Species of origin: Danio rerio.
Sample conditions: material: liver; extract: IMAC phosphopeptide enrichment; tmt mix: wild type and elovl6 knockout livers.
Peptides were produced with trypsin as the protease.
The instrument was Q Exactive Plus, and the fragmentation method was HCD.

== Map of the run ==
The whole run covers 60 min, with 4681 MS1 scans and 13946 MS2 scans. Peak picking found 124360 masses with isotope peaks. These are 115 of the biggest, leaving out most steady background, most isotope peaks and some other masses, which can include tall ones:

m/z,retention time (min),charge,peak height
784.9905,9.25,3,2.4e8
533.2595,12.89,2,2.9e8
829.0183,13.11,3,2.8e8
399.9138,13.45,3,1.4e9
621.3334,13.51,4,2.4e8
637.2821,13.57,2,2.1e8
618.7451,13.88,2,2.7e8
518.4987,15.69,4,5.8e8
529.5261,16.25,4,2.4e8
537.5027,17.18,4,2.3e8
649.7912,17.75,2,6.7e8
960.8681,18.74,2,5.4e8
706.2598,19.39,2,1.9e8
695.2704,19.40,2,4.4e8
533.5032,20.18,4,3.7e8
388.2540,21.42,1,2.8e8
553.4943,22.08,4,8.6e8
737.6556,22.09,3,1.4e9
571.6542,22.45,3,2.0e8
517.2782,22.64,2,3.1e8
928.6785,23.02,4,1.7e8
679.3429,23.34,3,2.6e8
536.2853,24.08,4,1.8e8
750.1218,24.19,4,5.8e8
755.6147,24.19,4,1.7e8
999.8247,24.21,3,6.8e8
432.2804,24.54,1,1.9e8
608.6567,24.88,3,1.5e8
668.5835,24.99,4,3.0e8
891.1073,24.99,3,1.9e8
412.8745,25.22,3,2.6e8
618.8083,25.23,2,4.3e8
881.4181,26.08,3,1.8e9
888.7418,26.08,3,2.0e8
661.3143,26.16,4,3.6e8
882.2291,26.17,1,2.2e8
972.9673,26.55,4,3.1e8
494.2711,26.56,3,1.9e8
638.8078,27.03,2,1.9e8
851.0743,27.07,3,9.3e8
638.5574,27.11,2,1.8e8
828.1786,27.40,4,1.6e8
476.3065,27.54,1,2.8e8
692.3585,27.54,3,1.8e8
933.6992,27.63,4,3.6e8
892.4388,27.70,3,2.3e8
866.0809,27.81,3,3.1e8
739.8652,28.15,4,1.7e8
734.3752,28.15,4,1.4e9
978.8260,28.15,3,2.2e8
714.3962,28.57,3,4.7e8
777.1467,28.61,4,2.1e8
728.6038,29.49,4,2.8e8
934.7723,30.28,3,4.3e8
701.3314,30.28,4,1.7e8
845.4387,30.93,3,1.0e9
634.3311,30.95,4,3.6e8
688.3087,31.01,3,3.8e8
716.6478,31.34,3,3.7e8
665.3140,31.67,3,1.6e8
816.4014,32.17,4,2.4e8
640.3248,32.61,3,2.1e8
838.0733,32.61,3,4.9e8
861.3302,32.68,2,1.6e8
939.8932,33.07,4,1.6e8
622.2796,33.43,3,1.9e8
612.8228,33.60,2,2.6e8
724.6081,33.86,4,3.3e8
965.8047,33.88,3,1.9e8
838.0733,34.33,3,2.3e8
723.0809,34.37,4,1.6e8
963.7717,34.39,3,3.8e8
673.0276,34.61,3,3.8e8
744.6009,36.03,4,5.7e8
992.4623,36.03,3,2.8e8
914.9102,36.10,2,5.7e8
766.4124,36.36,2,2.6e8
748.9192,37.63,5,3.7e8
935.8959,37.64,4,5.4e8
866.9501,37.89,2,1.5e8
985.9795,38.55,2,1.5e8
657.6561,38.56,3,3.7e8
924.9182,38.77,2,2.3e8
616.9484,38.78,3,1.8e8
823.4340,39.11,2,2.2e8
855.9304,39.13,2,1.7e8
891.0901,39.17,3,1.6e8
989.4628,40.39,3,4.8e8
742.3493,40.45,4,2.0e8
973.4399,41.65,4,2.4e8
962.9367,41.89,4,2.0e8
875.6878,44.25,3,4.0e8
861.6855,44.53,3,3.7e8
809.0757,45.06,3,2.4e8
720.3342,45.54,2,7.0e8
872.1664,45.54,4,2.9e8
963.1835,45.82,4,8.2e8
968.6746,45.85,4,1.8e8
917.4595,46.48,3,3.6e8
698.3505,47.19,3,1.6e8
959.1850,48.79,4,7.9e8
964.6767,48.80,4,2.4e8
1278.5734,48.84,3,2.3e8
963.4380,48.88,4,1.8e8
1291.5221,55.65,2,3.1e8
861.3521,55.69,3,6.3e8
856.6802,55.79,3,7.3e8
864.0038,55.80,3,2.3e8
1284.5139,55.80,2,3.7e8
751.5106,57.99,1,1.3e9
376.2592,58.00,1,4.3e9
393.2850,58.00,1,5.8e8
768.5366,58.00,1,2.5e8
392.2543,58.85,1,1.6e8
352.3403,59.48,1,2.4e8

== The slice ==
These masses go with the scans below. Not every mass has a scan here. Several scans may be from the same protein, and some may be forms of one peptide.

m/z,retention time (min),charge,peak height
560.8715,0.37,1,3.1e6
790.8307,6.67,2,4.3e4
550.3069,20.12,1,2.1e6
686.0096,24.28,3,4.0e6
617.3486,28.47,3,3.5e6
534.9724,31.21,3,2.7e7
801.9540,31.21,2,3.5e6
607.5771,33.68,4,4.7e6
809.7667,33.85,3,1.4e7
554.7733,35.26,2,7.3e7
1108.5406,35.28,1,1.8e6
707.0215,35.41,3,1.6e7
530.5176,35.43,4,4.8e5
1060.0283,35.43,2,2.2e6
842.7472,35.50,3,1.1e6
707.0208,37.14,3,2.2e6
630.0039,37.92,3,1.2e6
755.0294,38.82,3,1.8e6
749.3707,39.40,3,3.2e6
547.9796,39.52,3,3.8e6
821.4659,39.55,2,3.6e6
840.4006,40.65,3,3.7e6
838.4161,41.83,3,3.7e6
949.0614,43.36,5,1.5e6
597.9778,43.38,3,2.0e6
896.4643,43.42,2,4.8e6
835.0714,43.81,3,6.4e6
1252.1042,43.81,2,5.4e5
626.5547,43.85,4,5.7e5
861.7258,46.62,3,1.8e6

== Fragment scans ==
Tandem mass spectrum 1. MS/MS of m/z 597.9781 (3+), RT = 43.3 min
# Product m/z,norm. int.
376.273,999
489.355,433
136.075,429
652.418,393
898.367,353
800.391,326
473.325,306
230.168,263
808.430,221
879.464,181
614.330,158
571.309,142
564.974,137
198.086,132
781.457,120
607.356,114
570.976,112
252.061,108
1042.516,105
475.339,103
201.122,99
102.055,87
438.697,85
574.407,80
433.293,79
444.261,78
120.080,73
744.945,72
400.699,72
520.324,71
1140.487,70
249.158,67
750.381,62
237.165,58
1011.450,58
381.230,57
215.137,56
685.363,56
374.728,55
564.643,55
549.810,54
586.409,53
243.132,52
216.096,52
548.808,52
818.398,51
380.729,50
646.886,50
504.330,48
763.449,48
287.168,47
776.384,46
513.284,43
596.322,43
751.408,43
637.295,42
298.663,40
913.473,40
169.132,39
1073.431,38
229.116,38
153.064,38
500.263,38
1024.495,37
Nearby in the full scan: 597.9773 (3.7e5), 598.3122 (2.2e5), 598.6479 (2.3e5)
Best match: [TMT6plex]-VDS[Phospho]TADLEYLK[TMT6plex] - 85% or [TMT6plex]-VDST[Phospho]ADLEYLK[TMT6plex] - 15%
Interpreted peaks for the leading candidate:
- y1, 376.27
- y2, 489.36
- immonium Y, 136.08
- y3, 652.42
- b6, 898.37
- b6-98, 800.39
- tag ion, 230.17
- b4-98, 614.33
- y4, 781.46
- b8-98, 1042.52
- internal DL-28, 201.12
- immonium E, 102.06
- b2, 444.26
- b8, 1140.49
- b7, 1011.45
- internal LE-28, 215.14
- b5-98, 685.36
- internal LE, 243.13
- y4-18, 763.45
- b3-98, 513.28
- b7-98, 913.47
- internal DL, 229.12

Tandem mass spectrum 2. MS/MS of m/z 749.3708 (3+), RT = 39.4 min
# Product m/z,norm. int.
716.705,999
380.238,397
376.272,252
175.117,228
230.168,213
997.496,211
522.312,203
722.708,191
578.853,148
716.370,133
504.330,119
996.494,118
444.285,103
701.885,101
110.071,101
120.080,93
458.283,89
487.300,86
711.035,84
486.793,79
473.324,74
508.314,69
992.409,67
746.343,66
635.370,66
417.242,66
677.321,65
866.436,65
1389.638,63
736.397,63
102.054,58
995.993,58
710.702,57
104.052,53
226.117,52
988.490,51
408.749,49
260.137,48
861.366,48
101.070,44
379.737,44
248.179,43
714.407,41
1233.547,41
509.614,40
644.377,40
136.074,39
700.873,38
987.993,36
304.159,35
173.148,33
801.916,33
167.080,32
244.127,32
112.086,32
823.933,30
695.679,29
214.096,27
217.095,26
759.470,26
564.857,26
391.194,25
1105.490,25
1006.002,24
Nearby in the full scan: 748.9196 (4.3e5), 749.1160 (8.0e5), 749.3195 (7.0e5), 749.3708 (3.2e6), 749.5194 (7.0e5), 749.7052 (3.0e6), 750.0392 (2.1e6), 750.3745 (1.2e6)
Best match: [TMT6plex]-GK[TMT6plex]DGVGAIMDS[Phospho]MELER - 99%
Interpreted peaks:
- parent-98^3, 716.71
- b3^2, 380.24
- y1, 175.12
- tag ion, 230.17
- b7^2, 522.31
- b8^2, 578.85
- b10^2, 701.89
- b5^2, 458.28
- b6^2, 486.79
- y8-98, 992.41
- y6-98, 746.34
- b9-18^2, 635.37
- y3, 417.24
- y5, 677.32
- b13-98^2, 866.44
- y13-98, 1389.64
- b11-98^2, 736.40
- immonium E, 102.05
- immonium M, 104.05
- b4^2, 408.75
- y7-98, 861.37
- y11-98, 1233.55
- b9^2, 644.38
- y2, 304.16
- b12-98^2, 801.92
- immonium R-17, 112.09
- b3, 759.47
- y9-98, 1105.49

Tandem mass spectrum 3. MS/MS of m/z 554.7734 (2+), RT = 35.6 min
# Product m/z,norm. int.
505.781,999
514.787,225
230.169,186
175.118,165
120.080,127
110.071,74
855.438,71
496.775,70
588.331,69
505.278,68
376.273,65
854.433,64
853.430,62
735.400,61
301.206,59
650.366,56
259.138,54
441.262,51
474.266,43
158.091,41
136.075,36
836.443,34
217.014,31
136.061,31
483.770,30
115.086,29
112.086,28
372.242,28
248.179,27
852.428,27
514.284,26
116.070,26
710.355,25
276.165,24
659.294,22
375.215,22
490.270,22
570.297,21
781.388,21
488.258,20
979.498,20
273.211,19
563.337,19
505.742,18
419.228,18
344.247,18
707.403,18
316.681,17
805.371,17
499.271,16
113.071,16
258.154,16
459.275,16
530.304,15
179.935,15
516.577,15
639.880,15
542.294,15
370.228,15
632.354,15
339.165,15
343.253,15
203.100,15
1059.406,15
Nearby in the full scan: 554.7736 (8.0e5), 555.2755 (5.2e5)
Best match: [TMT6plex]-AAS[Phospho]FFTR - 99%
Interpreted peaks:
- parent-98^2, 505.78
- tag ion, 230.17
- y1, 175.12
- immonium F, 120.08
- b4-98, 588.33
- b5-98, 735.40
- b1, 301.21
- y2-17, 259.14
- b3-98, 441.26
- y1-17, 158.09
- b6-98, 836.44
- immonium R-17, 112.09
- b2, 372.24
- y6-98, 710.36
- y2, 276.17
- y4, 570.30
- a1, 273.21
- a2, 344.25
- y2-18, 258.15

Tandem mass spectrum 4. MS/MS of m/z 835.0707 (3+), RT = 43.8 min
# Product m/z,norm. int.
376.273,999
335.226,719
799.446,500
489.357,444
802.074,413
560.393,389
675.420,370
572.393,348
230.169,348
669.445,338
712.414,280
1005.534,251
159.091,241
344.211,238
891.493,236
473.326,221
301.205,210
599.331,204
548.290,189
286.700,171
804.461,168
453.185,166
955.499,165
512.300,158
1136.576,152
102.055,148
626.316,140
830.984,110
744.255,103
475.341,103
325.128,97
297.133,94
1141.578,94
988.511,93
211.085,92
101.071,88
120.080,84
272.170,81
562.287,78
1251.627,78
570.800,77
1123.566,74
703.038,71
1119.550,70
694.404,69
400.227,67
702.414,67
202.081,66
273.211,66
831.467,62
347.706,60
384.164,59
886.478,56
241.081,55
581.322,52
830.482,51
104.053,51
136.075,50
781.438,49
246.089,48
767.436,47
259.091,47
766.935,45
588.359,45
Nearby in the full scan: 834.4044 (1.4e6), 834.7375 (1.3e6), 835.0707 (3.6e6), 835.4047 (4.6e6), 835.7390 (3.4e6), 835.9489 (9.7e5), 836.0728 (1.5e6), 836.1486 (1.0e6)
Best match: [TMT6plex]-NPASLSSS[Phospho]WQMNSEDALK[TMT6plex] - 95%
Interpreted peaks:
- y1, 376.27
- b6, 799.45
- y2, 489.36
- y3, 560.39
- y4, 675.42
- tag ion, 230.17
- b5, 712.41
- y7, 1005.53
- immonium W, 159.09
- b1, 344.21
- y6, 891.49
- b4, 599.33
- y5, 804.46
- b8-98, 955.50
- b3, 512.30
- y8, 1136.58
- immonium E, 102.06
- b9-98, 1141.58
- y7-17, 988.51
- immonium Q, 101.07
- y8-17, 1119.55
- b5-18, 694.40
- internal NS, 202.08
- b7, 886.48
- b4-18, 581.32
- immonium M, 104.05
- b6-18, 781.44
- internal MN, 246.09

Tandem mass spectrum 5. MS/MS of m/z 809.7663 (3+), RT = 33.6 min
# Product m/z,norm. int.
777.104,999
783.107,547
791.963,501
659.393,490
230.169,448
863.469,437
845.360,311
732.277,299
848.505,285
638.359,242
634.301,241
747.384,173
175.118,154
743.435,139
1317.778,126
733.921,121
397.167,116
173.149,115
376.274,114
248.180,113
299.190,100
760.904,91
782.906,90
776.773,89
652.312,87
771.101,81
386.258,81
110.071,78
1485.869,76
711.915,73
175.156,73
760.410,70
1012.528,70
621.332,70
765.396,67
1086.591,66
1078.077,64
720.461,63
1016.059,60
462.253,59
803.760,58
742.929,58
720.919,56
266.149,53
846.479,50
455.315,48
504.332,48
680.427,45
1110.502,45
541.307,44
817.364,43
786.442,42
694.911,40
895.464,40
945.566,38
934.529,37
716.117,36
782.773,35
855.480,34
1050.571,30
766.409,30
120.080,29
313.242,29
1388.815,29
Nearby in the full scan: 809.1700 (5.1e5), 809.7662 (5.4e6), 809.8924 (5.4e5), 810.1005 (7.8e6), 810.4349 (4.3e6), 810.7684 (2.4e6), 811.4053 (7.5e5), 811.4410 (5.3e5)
Best match: [TMT6plex]-S[Phospho]YGDLPPAPK[TMT6plex]PQPPPTAR - 99%
Interpreted peaks:
- parent-98^3, 777.10
- y13^2, 791.96
- y10^2, 659.39
- tag ion, 230.17
- y8, 863.47
- b5, 845.36
- b4, 732.28
- y14^2, 848.51
- y6, 638.36
- b4-98, 634.30
- b5-98, 747.38
- y1, 175.12
- y12^2, 743.44
- y10, 1317.78
- b10-98^2, 733.92
- b1, 397.17
- b10^2, 782.91
- y12, 1485.87
- b8-98, 1012.53
- y6-17, 621.33
- internal PPAPK[TMT6plex], 720.46
- y17^2, 1016.06
- b2-98, 462.25
- parent-18^3, 803.76
- internal PPA, 266.15
- b12-98^2, 846.48
- internal PK[TMT6plex], 455.32
- internal PK[TMT6plex]PQ, 680.43
- b8, 1110.50
- y5, 541.31
- a5, 817.36
- y11^2, 694.91
- b12^2, 895.46
- y16^2, 934.53
- y11, 1388.82

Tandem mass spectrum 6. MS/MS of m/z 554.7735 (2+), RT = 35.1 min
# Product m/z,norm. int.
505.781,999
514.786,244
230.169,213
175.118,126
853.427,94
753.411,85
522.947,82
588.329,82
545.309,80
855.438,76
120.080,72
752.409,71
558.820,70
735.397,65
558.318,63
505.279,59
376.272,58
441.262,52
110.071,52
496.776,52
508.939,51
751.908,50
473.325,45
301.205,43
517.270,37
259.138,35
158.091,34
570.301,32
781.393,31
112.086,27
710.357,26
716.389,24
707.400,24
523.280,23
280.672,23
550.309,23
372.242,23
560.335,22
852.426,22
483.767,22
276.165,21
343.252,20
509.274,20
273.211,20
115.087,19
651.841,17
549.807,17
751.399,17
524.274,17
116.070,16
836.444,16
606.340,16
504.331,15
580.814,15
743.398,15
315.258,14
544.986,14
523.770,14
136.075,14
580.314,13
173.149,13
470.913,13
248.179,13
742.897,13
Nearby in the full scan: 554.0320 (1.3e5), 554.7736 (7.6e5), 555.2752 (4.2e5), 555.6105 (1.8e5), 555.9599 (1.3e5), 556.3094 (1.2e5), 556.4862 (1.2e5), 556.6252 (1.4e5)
The same precursor as scan 3. The peaks in common include scan 3's b1, b2, y1, y2 and y4.
Best match: [TMT6plex]-AAS[Phospho]FFTR - 98%
Interpreted peaks:
- parent-98^2, 505.78
- tag ion, 230.17
- y1, 175.12
- b4-98, 588.33
- immonium F, 120.08
- b5-98, 735.40
- b3-98, 441.26
- b1, 301.21
- y2-17, 259.14
- y1-17, 158.09
- y4, 570.30
- immonium R-17, 112.09
- y6-98, 710.36
- b2, 372.24
- y2, 276.17
- a1, 273.21
- b6-98, 836.44

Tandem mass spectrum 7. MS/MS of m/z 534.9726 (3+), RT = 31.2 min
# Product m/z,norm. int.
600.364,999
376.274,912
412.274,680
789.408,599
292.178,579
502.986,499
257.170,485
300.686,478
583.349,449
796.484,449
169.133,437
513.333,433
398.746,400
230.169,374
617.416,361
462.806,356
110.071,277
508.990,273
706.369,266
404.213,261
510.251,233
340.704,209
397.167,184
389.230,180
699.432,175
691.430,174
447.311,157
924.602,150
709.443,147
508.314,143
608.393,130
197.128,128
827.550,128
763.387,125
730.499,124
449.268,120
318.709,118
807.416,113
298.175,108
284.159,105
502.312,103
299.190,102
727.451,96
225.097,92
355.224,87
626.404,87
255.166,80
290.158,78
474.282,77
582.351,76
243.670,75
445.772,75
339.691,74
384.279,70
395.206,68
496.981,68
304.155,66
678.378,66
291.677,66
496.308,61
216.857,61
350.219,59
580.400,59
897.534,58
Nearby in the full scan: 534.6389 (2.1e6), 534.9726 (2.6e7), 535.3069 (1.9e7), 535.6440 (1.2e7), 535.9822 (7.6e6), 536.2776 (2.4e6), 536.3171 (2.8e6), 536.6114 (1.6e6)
Best match: [TMT6plex]-S[Phospho]LPVTPVSHK[TMT6plex] - 99%
Interpreted peaks:
- y3, 600.36
- y1, 376.27
- b2-98, 412.27
- b5-18, 789.41
- y2^2, 257.17
- y3^2, 300.69
- y5, 796.48
- internal PV-28, 169.13
- y2, 513.33
- y5^2, 398.75
- tag ion, 230.17
- immonium H, 110.07
- b4, 706.37
- b2, 510.25
- b1, 397.17
- y4, 699.43
- b5-98, 709.44
- b4-98, 608.39
- internal PV, 197.13
- y6^2, 449.27
- b5, 807.42
- internal PVT, 298.18
- internal PVS, 284.16
- parent-98^3, 502.31
- internal SH, 225.10
- y3-18, 582.35
- a4, 678.38
- y3-18^2, 291.68
- y2-17, 496.31
- y4^2, 350.22
- y6, 897.53

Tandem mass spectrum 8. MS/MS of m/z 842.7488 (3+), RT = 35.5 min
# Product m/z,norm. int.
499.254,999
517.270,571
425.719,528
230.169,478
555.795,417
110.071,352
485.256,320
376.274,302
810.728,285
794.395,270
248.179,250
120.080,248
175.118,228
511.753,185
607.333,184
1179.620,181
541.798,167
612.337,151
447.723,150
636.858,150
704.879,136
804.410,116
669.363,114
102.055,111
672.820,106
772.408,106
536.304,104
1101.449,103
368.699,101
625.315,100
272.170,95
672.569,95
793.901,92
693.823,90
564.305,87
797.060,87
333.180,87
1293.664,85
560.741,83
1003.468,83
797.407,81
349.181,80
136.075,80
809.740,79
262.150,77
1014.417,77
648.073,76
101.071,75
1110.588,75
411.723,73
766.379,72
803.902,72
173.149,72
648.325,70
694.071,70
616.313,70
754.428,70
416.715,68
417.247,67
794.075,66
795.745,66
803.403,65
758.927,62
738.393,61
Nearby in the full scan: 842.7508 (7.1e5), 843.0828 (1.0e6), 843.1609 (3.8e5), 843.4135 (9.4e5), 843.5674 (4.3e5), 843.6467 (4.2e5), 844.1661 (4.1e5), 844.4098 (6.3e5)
Best match: [TMT6plex]-QAS[Phospho]MHQQINPFTNLPHTPR - 99%
Interpreted peaks:
- tag ion, 230.17
- immonium H, 110.07
- immonium F, 120.08
- y1, 175.12
- b7-98^2, 511.75
- y5, 607.33
- y10, 1179.62
- b6-98^2, 447.72
- b9-98^2, 625.32
- y2, 272.17
- y11, 1293.66
- b7^2, 560.74
- immonium Q, 101.07
- b5-98, 766.38

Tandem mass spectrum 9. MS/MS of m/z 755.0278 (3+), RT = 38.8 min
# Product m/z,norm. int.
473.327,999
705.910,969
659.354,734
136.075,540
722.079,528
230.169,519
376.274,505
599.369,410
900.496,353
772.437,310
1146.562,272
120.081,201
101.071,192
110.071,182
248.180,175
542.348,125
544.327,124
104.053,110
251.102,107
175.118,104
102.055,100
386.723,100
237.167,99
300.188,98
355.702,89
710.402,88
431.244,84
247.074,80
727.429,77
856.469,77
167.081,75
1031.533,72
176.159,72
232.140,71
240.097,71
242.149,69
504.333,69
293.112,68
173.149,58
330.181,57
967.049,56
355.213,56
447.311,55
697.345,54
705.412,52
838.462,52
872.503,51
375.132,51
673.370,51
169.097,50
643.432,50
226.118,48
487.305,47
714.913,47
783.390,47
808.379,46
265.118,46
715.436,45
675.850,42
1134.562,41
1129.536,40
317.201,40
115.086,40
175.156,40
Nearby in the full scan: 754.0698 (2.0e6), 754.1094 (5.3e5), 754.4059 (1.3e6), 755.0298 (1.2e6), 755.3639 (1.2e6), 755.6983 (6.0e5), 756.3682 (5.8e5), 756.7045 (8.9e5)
Best match: [TMT6plex]-SNLDLQMDYEQGS[Phospho]PK[TMT6plex] - 99%
Interpreted peaks:
- y2, 473.33
- b4, 659.35
- immonium Y, 136.08
- tag ion, 230.17
- y1, 376.27
- y4-98, 599.37
- b6, 900.50
- b5, 772.44
- b8, 1146.56
- immonium Q, 101.07
- y3-98, 542.35
- b3, 544.33
- immonium M, 104.05
- immonium E, 102.06
- y2^2, 237.17
- y4-98^2, 300.19
- b2, 431.24
- internal MD, 247.07
- y5-98, 727.43
- y6-98, 856.47
- b7, 1031.53
- internal LQ, 242.15
- internal YE, 293.11
- y4, 697.35
- a6, 872.50
- internal QMD, 375.13
- y5-17, 808.38
- internal YE-28, 265.12
- y8-98, 1134.56
- b8-17, 1129.54
- b1, 317.20

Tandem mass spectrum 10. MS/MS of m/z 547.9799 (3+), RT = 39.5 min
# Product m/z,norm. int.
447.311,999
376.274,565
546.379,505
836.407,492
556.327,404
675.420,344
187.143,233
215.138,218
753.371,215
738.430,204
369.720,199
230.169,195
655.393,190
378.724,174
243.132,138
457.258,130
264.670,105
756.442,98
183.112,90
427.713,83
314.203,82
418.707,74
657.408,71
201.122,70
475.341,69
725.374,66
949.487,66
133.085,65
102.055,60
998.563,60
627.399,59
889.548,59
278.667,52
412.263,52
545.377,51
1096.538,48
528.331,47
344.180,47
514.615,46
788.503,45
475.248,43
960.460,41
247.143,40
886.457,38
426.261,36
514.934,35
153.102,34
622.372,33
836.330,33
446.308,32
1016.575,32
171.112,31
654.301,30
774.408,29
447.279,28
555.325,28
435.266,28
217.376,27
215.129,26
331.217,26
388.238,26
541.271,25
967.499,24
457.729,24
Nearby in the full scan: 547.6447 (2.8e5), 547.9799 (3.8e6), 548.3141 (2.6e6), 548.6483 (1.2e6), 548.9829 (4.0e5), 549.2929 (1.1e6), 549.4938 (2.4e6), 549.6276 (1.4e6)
Best match: [TMT6plex]-TGS[Phospho]VVTLEVAK[TMT6plex] - 99%
Interpreted peaks:
- y2, 447.31
- y1, 376.27
- y3, 546.38
- b6-18, 836.41
- b4-98, 556.33
- y4, 675.42
- internal TL-28, 187.14
- internal TL, 215.14
- b5, 753.37
- tag ion, 230.17
- b5-98, 655.39
- internal LE, 243.13
- b3-98, 457.26
- b6-98, 756.44
- internal VT-18, 183.11
- internal VTL, 314.20
- y4-18, 657.41
- internal VT, 201.12
- a5, 725.37
- b7-18, 949.49
- immonium E, 102.06
- b8-98, 998.56
- y6, 889.55
- b8, 1096.54
- internal TLE, 344.18
- y5, 788.50
- internal VA, 171.11
- b4, 654.30
- b1, 331.22
- b2, 388.24
- b7, 967.50

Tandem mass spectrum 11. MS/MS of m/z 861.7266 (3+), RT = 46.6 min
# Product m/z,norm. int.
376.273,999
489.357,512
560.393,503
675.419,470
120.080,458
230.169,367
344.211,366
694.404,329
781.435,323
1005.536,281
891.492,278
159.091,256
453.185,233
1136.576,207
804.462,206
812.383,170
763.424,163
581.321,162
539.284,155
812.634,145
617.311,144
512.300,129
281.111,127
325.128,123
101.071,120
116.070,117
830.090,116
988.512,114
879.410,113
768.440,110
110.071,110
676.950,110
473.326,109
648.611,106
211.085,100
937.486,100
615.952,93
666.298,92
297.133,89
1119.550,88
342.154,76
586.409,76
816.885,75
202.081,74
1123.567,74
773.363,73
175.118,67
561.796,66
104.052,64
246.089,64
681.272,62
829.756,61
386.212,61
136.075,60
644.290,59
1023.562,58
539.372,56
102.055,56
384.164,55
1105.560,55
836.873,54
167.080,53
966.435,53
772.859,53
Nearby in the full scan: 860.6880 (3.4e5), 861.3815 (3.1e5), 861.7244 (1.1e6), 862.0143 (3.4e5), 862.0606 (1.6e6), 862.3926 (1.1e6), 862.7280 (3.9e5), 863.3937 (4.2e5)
Against scan 4, the neutral mass is about 79.97 Da heavier. Recurring here: scan 4's y1, y2, y3, y4, y5, y6, y7 and y8. Moved by the same mass: scan 4's b6 to 879.41, b7 to 966.44.
Best match: [TMT6plex]-NPAS[Phospho]LSSS[Phospho]WQMNSEDALK[TMT6plex] - 70% or [TMT6plex]-NPAS[Phospho]LSS[Phospho]SWQMNSEDALK[TMT6plex] - 20%
Interpreted peaks for the leading candidate:
- y1, 376.27
- y2, 489.36
- y3, 560.39
- y4, 675.42
- tag ion, 230.17
- b1, 344.21
- b5-98, 694.40
- b6-98, 781.44
- y7, 1005.54
- y6, 891.49
- immonium W, 159.09
- y8, 1136.58
- y5, 804.46
- b4-98, 581.32
- b3, 512.30
- immonium Q, 101.07
- y7-17, 988.51
- b6, 879.41
- y8-17, 1119.55
- internal NS, 202.08
- immonium M, 104.05
- internal MN, 246.09
- immonium E, 102.06
- b7, 966.44

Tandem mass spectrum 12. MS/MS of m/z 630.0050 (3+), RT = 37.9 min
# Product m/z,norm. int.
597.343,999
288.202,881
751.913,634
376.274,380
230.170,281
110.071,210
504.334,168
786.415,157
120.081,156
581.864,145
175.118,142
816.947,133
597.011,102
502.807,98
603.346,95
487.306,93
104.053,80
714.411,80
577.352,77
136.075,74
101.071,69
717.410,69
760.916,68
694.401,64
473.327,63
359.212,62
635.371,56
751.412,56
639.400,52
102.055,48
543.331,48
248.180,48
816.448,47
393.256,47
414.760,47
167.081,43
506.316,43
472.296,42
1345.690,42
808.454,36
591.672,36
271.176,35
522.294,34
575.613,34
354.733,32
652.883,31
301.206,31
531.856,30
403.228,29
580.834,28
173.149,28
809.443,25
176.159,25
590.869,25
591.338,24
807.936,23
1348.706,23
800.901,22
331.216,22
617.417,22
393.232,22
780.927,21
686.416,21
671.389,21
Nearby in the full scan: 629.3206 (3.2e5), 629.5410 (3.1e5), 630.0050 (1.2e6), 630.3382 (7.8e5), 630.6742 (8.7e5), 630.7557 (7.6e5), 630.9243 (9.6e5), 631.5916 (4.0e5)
Best match: no reliable match

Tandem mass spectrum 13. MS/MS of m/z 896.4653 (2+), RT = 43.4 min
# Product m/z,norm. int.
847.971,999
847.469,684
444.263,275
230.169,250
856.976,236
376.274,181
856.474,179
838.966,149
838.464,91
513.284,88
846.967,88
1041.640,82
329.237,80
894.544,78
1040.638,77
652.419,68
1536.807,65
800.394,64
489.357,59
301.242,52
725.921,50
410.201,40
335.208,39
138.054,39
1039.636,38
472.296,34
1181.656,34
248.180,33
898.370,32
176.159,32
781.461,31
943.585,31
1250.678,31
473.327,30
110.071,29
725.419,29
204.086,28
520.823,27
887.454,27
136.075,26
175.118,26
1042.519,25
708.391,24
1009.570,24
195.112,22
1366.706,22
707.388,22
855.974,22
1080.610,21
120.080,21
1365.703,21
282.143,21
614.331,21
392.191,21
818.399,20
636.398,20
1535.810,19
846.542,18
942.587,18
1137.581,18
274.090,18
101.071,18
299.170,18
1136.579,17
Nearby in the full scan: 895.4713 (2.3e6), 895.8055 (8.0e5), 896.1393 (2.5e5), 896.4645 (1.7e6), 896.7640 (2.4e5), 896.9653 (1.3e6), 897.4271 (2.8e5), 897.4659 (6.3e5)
The same neutral mass as scan 1, in a different charge state and at about the same time. The peaks in common include that scan's b2, b6, y1, y2, y3 and y4.
Best match: [TMT6plex]-VDS[Phospho]TADLEYLK[TMT6plex] - 99%
Interpreted peaks:
- parent-98^2 isotope, 847.97
- parent-98^2, 847.47
- b2, 444.26
- tag ion, 230.17
- y1, 376.27
- b3-98, 513.28
- b1, 329.24
- y5, 894.54
- y3, 652.42
- b6-98, 800.39
- y2, 489.36
- a1, 301.24
- y8, 1181.66
- b6, 898.37
- y4, 781.46
- y9-98, 1250.68
- parent-18^2, 887.45
- immonium Y, 136.08
- b8-98, 1042.52
- y6, 1009.57
- y10-98 isotope, 1366.71
- y7, 1080.61
- y10-98, 1365.70
- b4-98, 614.33

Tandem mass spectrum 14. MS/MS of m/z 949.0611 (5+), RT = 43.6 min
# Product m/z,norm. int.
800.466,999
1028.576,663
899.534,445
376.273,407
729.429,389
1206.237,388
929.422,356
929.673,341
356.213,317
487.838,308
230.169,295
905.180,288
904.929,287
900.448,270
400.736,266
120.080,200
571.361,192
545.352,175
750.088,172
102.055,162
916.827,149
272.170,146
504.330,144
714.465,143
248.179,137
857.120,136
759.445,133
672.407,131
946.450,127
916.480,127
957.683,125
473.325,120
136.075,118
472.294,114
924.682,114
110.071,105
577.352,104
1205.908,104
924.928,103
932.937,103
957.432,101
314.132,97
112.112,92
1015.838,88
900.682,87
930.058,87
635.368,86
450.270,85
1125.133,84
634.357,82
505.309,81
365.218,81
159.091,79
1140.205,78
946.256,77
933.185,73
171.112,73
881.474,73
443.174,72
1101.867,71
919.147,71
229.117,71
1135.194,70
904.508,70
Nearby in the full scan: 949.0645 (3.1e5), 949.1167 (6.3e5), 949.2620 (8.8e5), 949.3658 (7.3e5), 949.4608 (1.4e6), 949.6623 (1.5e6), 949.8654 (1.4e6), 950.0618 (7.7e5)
Best match: [TMT6plex]-EIVTGAVEPTDEEC[Carbamidomethyl]EWHS[Phospho]DK[TMT6plex]EEDELADDLQK[TMT6plex]K[TMT6plex] - 65% or [TMT6plex]-EIVTGAVEPT[Phospho]DEEC[Carbamidomethyl]EWHSDK[TMT6plex]EEDELADDLQK[TMT6plex]K[TMT6plex] - 25%
Interpreted peaks for the leading candidate:
- b6, 800.47
- b8, 1028.58
- b7, 899.53
- y1, 376.27
- b5, 729.43
- y4^2, 487.84
- tag ion, 230.17
- b3, 571.36
- y5^2, 545.35
- y13^3, 750.09
- immonium E, 102.06
- y9^2, 759.45
- b4, 672.41
- b2, 472.29
- immonium H, 110.07
- internal PTD, 314.13
- immonium W, 159.09
- internal AV, 171.11
- y11^2, 881.47
- internal EPTD, 443.17
- internal VE, 229.12

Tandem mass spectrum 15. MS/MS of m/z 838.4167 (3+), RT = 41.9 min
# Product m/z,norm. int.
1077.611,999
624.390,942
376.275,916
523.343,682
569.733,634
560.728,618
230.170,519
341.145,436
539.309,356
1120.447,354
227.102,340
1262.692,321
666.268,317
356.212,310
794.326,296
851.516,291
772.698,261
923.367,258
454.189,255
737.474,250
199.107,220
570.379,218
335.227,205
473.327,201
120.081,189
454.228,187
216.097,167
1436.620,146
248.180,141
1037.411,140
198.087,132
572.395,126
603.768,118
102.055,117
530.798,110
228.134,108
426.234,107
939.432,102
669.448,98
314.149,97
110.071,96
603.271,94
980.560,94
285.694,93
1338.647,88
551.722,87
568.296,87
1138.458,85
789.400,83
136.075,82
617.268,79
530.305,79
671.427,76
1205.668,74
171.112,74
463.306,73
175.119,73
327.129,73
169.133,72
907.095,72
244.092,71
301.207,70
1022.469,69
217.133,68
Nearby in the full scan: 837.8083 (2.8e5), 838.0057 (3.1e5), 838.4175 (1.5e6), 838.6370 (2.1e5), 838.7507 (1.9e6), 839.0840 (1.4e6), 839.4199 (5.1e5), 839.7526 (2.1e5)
Best match: [TMT6plex]-GS[Phospho]PDQENTIGGAPENLTFK[TMT6plex] - 99%
Interpreted peaks:
- y7, 1077.61
- y3, 624.39
- y1, 376.28
- y2, 523.34
- tag ion, 230.17
- internal PDQ, 341.15
- y7^2, 539.31
- b8-18, 1120.45
- internal PE, 227.10
- y10, 1262.69
- b4, 666.27
- b2-98, 356.21
- b5, 794.33
- y5, 851.52
- b6, 923.37
- b2, 454.19
- y4, 737.47
- internal PE-28, 199.11
- immonium F, 120.08
- internal PENL, 454.23
- internal NT, 216.10
- b12, 1436.62
- b7, 1037.41
- internal NT-18, 198.09
- immonium E, 102.06
- y7-17^2, 530.80
- internal NL, 228.13
- b7-98, 939.43
- y6, 980.56
- b12-98, 1338.65
- b4-98, 568.30
- b8, 1138.46
- y7-18^2, 530.31
- y9, 1205.67
- internal IG, 171.11
- internal DQ, 244.09

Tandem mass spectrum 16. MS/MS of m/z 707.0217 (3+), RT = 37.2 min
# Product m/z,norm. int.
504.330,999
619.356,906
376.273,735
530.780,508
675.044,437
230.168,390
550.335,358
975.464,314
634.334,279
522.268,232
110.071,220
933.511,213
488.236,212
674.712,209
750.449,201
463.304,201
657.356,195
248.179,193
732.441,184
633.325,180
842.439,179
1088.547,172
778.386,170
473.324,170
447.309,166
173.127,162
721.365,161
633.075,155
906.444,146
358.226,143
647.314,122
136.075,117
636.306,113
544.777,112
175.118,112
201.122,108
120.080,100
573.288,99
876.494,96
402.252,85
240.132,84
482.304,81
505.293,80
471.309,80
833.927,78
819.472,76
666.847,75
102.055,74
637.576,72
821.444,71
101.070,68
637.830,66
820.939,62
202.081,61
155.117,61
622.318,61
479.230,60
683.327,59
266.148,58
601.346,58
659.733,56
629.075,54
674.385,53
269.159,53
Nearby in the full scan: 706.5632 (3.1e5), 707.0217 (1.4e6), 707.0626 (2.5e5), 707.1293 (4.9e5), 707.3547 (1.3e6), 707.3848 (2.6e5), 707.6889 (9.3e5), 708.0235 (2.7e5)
Best match: [TMT6plex]-QFESGQS[Phospho]LGGSLDGAK[TMT6plex] - 99%
Interpreted peaks:
- y3, 504.33
- y4, 619.36
- y1, 376.27
- tag ion, 230.17
- b7-98, 975.46
- b3, 634.33
- y8, 933.51
- y5, 732.44
- b8-98, 1088.55
- b5, 778.39
- y2, 447.31
- internal SL-28, 173.13
- b4, 721.37
- b6, 906.44
- b1, 358.23
- internal SL, 201.12
- immonium F, 120.08
- y7, 876.49
- b2, 505.29
- y6, 819.47
- immonium E, 102.06
- immonium Q, 101.07
- internal GGS, 202.08
- y4-18, 601.35

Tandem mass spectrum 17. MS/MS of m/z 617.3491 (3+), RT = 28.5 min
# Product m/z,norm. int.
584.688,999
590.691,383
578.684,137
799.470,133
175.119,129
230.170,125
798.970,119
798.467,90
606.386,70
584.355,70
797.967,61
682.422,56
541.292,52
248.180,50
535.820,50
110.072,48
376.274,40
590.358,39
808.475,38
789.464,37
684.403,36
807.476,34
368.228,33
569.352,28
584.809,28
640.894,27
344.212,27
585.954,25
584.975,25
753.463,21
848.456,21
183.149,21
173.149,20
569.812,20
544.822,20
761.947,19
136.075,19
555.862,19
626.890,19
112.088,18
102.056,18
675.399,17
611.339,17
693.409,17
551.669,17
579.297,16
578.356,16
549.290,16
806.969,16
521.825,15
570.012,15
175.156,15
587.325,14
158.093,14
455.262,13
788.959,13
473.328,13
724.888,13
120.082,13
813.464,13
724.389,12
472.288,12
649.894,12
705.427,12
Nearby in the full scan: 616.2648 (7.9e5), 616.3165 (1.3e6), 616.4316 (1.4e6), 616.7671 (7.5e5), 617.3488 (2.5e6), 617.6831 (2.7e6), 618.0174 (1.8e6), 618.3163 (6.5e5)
Best match: [TMT6plex]-NQS[Phospho]TK[TMT6plex]APISPLR - 98%
Interpreted peaks:
- parent-98^3, 584.69
- y1, 175.12
- tag ion, 230.17
- y9^2, 606.39
- y6, 682.42
- b3-98, 541.29
- b6-98^2, 535.82
- b9-98^2, 684.40
- y3-17, 368.23
- b6^2, 584.81
- b8-98^2, 640.89
- b1, 344.21
- y7, 753.46
- y8^2, 555.86
- immonium R-17, 112.09
- parent-18^3, 611.34
- b5^2, 549.29
- y1-17, 158.09
- y4-17, 455.26
- b9-18^2 isotope, 724.89
- b9-18^2, 724.39
- y4, 472.29

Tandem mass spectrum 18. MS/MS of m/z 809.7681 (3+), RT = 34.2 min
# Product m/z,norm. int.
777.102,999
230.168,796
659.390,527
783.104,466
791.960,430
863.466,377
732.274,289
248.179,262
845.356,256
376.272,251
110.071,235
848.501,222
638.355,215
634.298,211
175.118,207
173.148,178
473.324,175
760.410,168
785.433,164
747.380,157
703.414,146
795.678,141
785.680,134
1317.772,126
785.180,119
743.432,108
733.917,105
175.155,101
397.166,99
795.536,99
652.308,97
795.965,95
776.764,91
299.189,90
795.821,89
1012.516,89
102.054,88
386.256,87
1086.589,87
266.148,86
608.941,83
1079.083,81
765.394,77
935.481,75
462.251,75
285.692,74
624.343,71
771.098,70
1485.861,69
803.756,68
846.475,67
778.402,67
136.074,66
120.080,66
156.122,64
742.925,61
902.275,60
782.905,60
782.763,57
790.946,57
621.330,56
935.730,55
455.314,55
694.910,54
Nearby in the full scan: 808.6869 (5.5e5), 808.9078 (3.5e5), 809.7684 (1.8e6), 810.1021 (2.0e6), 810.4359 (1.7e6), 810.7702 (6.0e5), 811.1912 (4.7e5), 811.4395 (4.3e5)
Same precursor as scan 5. Shared peaks include scan 5's y8, y10, y10^2, y11^2, y12, y12^2, y13^2 and y14^2.
Best match: [TMT6plex]-S[Phospho]YGDLPPAPK[TMT6plex]PQPPPTAR - 99%
Interpreted peaks:
- parent-98^3, 777.10
- tag ion, 230.17
- y10^2, 659.39
- y13^2, 791.96
- y8, 863.47
- b4, 732.27
- b5, 845.36
- y14^2, 848.50
- y6, 638.36
- b4-98, 634.30
- y1, 175.12
- b5-98, 747.38
- y10, 1317.77
- y12^2, 743.43
- b10-98^2, 733.92
- b1, 397.17
- b8-98, 1012.52
- internal PPA, 266.15
- b13-17^2, 935.48
- b2-98, 462.25
- y12, 1485.86
- parent-18^3, 803.76
- b12-98^2, 846.48
- immonium Y, 136.07
- b10^2, 782.91
- y6-17, 621.33
- internal PK[TMT6plex], 455.31
- y11^2, 694.91

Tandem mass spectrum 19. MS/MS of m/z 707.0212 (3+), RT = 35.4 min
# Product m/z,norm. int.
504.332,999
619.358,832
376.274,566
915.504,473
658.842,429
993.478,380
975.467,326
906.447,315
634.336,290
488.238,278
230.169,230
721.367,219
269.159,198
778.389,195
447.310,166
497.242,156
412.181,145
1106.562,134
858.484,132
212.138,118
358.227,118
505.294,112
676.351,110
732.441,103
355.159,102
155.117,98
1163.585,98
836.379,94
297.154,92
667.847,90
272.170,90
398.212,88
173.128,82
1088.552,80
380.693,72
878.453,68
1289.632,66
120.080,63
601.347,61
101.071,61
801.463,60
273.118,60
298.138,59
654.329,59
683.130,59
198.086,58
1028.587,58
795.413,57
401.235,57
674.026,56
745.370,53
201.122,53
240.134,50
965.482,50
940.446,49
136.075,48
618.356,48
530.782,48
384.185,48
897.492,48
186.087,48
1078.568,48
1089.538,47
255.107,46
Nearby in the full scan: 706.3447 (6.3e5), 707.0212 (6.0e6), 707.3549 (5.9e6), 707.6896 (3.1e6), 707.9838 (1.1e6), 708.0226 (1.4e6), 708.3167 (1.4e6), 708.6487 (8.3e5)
Same precursor as scan 16, but 2 min earlier. A modification may sit on another residue here, which would move the fragments between the two sites. The peaks in common include scan 16's b4, b5, b6, y1, y2, y3, y4 and y5.
Best match: [TMT6plex]-QFESGQSLGGS[Phospho]LDGAK[TMT6plex] - 99%
Interpreted peaks:
- y3, 504.33
- y4, 619.36
- y1, 376.27
- y8-98, 915.50
- b7, 993.48
- b7-18, 975.47
- b6, 906.45
- b3, 634.34
- tag ion, 230.17
- b4, 721.37
- b5, 778.39
- y2, 447.31
- b8, 1106.56
- y7-98, 858.48
- b1, 358.23
- b2, 505.29
- y5, 732.44
- b9, 1163.59
- internal SL-28, 173.13
- b8-18, 1088.55
- a6, 878.45
- b11-98, 1289.63
- immonium F, 120.08
- y4-18, 601.35
- immonium Q, 101.07
- y6-98, 801.46
- internal SGQ, 273.12
- y9-98, 1028.59
- y6-98^2, 401.24
- internal SL, 201.12
- a7, 965.48
- internal GQ, 186.09
- a8, 1078.57
- b8-17, 1089.54
- internal SGQ-18, 255.11

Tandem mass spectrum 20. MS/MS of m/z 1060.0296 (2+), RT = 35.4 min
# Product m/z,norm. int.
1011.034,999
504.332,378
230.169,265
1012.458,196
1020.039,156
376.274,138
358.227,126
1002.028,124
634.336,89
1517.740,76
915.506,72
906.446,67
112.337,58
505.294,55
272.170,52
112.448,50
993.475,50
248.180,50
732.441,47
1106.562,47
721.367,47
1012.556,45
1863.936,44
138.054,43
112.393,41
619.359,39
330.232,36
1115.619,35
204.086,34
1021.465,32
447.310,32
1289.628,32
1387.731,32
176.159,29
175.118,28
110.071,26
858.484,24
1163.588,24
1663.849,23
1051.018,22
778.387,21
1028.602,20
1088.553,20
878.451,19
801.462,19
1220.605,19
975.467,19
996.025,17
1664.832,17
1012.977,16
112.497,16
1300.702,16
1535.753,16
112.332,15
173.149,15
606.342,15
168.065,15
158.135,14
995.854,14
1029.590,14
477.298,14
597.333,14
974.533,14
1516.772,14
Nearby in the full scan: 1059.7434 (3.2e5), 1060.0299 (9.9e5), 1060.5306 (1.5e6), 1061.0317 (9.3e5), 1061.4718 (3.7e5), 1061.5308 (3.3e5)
Same neutral mass as scan 16, in a different charge state, but 2 min earlier. A modification may sit on another residue here, which would move the fragments between the two sites. The peaks in common include that scan's b4, b5, b6, y1, y2, y3, y4 and y5.
Best match: [TMT6plex]-QFESGQSLGGS[Phospho]LDGAK[TMT6plex] - 99%
Interpreted peaks:
- parent-98^2, 1011.03
- y3, 504.33
- tag ion, 230.17
- y1, 376.27
- b1, 358.23
- b3, 634.34
- b13-98, 1517.74
- y8-98, 915.51
- b6, 906.45
- b2, 505.29
- b7, 993.48
- y5, 732.44
- b8, 1106.56
- b4, 721.37
- y4, 619.36
- a1, 330.23
- y10-98, 1115.62
- y2, 447.31
- b11-98, 1289.63
- y13-98, 1387.73
- y7-98, 858.48
- b9, 1163.59
- y15-98, 1663.85
- parent-18^2, 1051.02
- b5, 778.39
- b8-18, 1088.55
- a6, 878.45
- y6-98, 801.46
- b10, 1220.61
- b7-18, 975.47
- y12-98, 1300.70
- a3, 606.34
- a2, 477.30
- y14-98, 1516.77

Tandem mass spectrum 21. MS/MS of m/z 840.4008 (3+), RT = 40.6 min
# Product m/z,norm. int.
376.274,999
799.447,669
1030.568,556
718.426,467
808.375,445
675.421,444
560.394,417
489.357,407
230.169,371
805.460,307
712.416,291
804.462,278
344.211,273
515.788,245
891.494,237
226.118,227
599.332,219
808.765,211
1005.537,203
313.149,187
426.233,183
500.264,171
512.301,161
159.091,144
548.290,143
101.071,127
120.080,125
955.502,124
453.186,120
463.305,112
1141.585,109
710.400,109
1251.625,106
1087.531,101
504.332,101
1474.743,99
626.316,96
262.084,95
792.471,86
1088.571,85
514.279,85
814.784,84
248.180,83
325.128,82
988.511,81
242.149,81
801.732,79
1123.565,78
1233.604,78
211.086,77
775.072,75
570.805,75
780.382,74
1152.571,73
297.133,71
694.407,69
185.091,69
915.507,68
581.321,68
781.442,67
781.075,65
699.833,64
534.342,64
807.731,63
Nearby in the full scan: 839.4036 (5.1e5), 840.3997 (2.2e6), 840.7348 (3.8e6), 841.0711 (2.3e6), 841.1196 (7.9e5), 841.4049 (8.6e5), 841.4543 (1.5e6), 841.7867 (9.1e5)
Against scan 4, this peptide measures about 15.99 Da heavier. The peaks in common include that scan's b6, y1, y2, y3, y4, y5, y6 and y7. Moved by the same mass: that scan's y8 to 1152.57.
Best match: [TMT6plex]-NPASLSSS[Phospho]WQM[Oxidation]NSEDALK[TMT6plex] - 60% or [TMT6plex]-NPASLSS[Phospho]SWQM[Oxidation]NSEDALK[TMT6plex] - 40%
Interpreted peaks for the leading candidate:
- y1, 376.27
- b6, 799.45
- y4, 675.42
- y3, 560.39
- y2, 489.36
- tag ion, 230.17
- b5, 712.42
- y5, 804.46
- b1, 344.21
- y6, 891.49
- b4, 599.33
- y7, 1005.54
- b3, 512.30
- immonium W, 159.09
- immonium Q, 101.07
- b8-98, 955.50
- b9-98, 1141.59
- internal M[Oxidation]N, 262.08
- y8-64, 1088.57
- y7-17, 988.51
- y8, 1152.57
- b5-18, 694.41
- b4-18, 581.32
- b6-18, 781.44
- parent-98^3, 807.73

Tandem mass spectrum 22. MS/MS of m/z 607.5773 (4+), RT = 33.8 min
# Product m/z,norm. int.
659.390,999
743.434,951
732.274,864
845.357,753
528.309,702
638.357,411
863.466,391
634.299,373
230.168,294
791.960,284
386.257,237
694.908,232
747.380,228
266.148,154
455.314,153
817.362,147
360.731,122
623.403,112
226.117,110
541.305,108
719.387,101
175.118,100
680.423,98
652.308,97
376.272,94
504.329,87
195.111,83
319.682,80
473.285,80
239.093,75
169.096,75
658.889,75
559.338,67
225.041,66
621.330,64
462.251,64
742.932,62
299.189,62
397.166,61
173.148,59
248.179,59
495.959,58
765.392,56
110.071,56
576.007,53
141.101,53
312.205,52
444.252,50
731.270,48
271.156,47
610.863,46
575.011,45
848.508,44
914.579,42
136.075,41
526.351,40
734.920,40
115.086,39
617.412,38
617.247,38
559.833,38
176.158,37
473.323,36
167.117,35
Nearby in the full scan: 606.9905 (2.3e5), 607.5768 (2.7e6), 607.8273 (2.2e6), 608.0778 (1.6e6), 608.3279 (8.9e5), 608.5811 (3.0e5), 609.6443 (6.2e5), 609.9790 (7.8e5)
Same neutral mass as scan 18, at another charge and at about the same time. Shared peaks include scan 18's y1, y6, y8, y10^2, y11^2, y12^2, y13^2 and y14^2.
Best match: [TMT6plex]-S[Phospho]YGDLPPAPK[TMT6plex]PQPPPTAR - 99%
Interpreted peaks:
- y10^2, 659.39
- y12^2, 743.43
- b4, 732.27
- b5, 845.36
- y13^3, 528.31
- y6, 638.36
- y8, 863.47
- b4-98, 634.30
- tag ion, 230.17
- y13^2, 791.96
- y11^2, 694.91
- b5-98, 747.38
- internal PPA, 266.15
- internal PK[TMT6plex], 455.31
- a5, 817.36
- internal PAPK[TMT6plex], 623.40
- internal PQ, 226.12
- y5, 541.31
- y1, 175.12
- internal PK[TMT6plex]PQ, 680.42
- internal PP, 195.11
- y6^2, 319.68
- internal PA, 169.10
- y6-17, 621.33
- b2-98, 462.25
- b1, 397.17
- y12^3, 495.96
- internal PA-28, 141.10
- y4, 444.25
- y5^2, 271.16
- y9^2, 610.86
- y14^2, 848.51
- immonium Y, 136.08
- internal APK[TMT6plex], 526.35
- y12-17^2, 734.92
- b3, 617.25
- internal PP-28, 167.12

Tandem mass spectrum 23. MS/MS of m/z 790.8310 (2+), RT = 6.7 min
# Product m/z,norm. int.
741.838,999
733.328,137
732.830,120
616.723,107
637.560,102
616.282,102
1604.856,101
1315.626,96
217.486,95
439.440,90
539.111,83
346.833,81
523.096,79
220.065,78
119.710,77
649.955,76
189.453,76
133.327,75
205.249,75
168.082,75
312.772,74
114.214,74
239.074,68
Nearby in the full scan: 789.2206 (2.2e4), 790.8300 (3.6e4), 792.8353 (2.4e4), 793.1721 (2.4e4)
Best match: none found

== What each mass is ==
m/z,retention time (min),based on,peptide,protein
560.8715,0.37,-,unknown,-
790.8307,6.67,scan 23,unknown,-
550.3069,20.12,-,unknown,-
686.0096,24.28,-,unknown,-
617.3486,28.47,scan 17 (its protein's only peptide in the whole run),[TMT6plex]-NQS[Phospho]TK[TMT6plex]APISPLR,eps8l1a (rests on one peptide)
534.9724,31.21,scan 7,[TMT6plex]-S[Phospho]LPVTPVSHK[TMT6plex],ampd2a
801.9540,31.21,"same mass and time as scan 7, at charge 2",[TMT6plex]-S[Phospho]LPVTPVSHK[TMT6plex],ampd2a
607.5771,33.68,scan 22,[TMT6plex]-S[Phospho]YGDLPPAPK[TMT6plex]PQPPPTAR,afdna
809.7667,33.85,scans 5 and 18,[TMT6plex]-S[Phospho]YGDLPPAPK[TMT6plex]PQPPPTAR,afdna
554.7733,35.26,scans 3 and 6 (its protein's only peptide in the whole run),[TMT6plex]-AAS[Phospho]FFTR,frmd8 (rests on one peptide)
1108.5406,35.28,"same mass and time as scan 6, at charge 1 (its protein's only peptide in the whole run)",[TMT6plex]-AAS[Phospho]FFTR,frmd8 (rests on one peptide)
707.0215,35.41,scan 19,[TMT6plex]-QFESGQSLGGS[Phospho]LDGAK[TMT6plex],gja13.1
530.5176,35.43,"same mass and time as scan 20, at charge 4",[TMT6plex]-QFESGQSLGGS[Phospho]LDGAK[TMT6plex],gja13.1
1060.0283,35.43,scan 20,[TMT6plex]-QFESGQSLGGS[Phospho]LDGAK[TMT6plex],gja13.1
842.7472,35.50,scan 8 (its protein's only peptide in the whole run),[TMT6plex]-QAS[Phospho]MHQQINPFTNLPHTPR,dhx15 (rests on one peptide)
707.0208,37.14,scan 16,[TMT6plex]-QFESGQS[Phospho]LGGSLDGAK[TMT6plex],gja13.1
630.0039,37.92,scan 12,unknown,-
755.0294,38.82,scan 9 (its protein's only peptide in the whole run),[TMT6plex]-SNLDLQMDYEQGS[Phospho]PK[TMT6plex],map4k3a (rests on one peptide)
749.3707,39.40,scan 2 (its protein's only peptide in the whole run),[TMT6plex]-GK[TMT6plex]DGVGAIMDS[Phospho]MELER,gfm1 (rests on one peptide)
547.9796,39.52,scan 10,[TMT6plex]-TGS[Phospho]VVTLEVAK[TMT6plex],afdna
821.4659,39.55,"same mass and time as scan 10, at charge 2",[TMT6plex]-TGS[Phospho]VVTLEVAK[TMT6plex],afdna
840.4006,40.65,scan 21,[TMT6plex]-NPASLSSS[Phospho]WQM[Oxidation]NSEDALK[TMT6plex] (site uncertain),gja13.1
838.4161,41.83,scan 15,[TMT6plex]-GS[Phospho]PDQENTIGGAPENLTFK[TMT6plex],afdna
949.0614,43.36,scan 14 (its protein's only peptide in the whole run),[TMT6plex]-EIVTGAVEPTDEEC[Carbamidomethyl]EWHS[Phospho]DK[TMT6plex]EEDELADDLQK[TMT6plex]K[TMT6plex] (site uncertain),nap1l4a (rests on one peptide)
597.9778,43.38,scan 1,[TMT6plex]-VDS[Phospho]TADLEYLK[TMT6plex] (site uncertain),ampd2a
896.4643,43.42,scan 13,[TMT6plex]-VDS[Phospho]TADLEYLK[TMT6plex],ampd2a
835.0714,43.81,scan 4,[TMT6plex]-NPASLSSS[Phospho]WQMNSEDALK[TMT6plex],gja13.1
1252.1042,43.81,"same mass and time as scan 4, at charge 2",[TMT6plex]-NPASLSSS[Phospho]WQMNSEDALK[TMT6plex],gja13.1
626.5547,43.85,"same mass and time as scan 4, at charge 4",[TMT6plex]-NPASLSSS[Phospho]WQMNSEDALK[TMT6plex],gja13.1
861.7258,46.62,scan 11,[TMT6plex]-NPAS[Phospho]LSSS[Phospho]WQMNSEDALK[TMT6plex] (site uncertain),gja13.1

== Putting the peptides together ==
- Scans 1, 7 and 13: 2 peptides of AMP deaminase (ampd2a, A0A8M1REB8). These scans cover residues 45-54 and 133-143 of its 823 residues.
- Scans 4, 11, 16, 19, 20 and 21: 2 peptides of Gap junction protein (gja13.1, Q7T2D7). These scans cover residues 237-254 and 261-276 of its 285 residues.
- Scans 5, 10, 15, 18 and 22: 3 peptides of Afadin isoform X13 (afdna, A0AC58I673). These scans cover residues 1058-1068, 1786-1803 and 1880-1898 of its 1931 residues.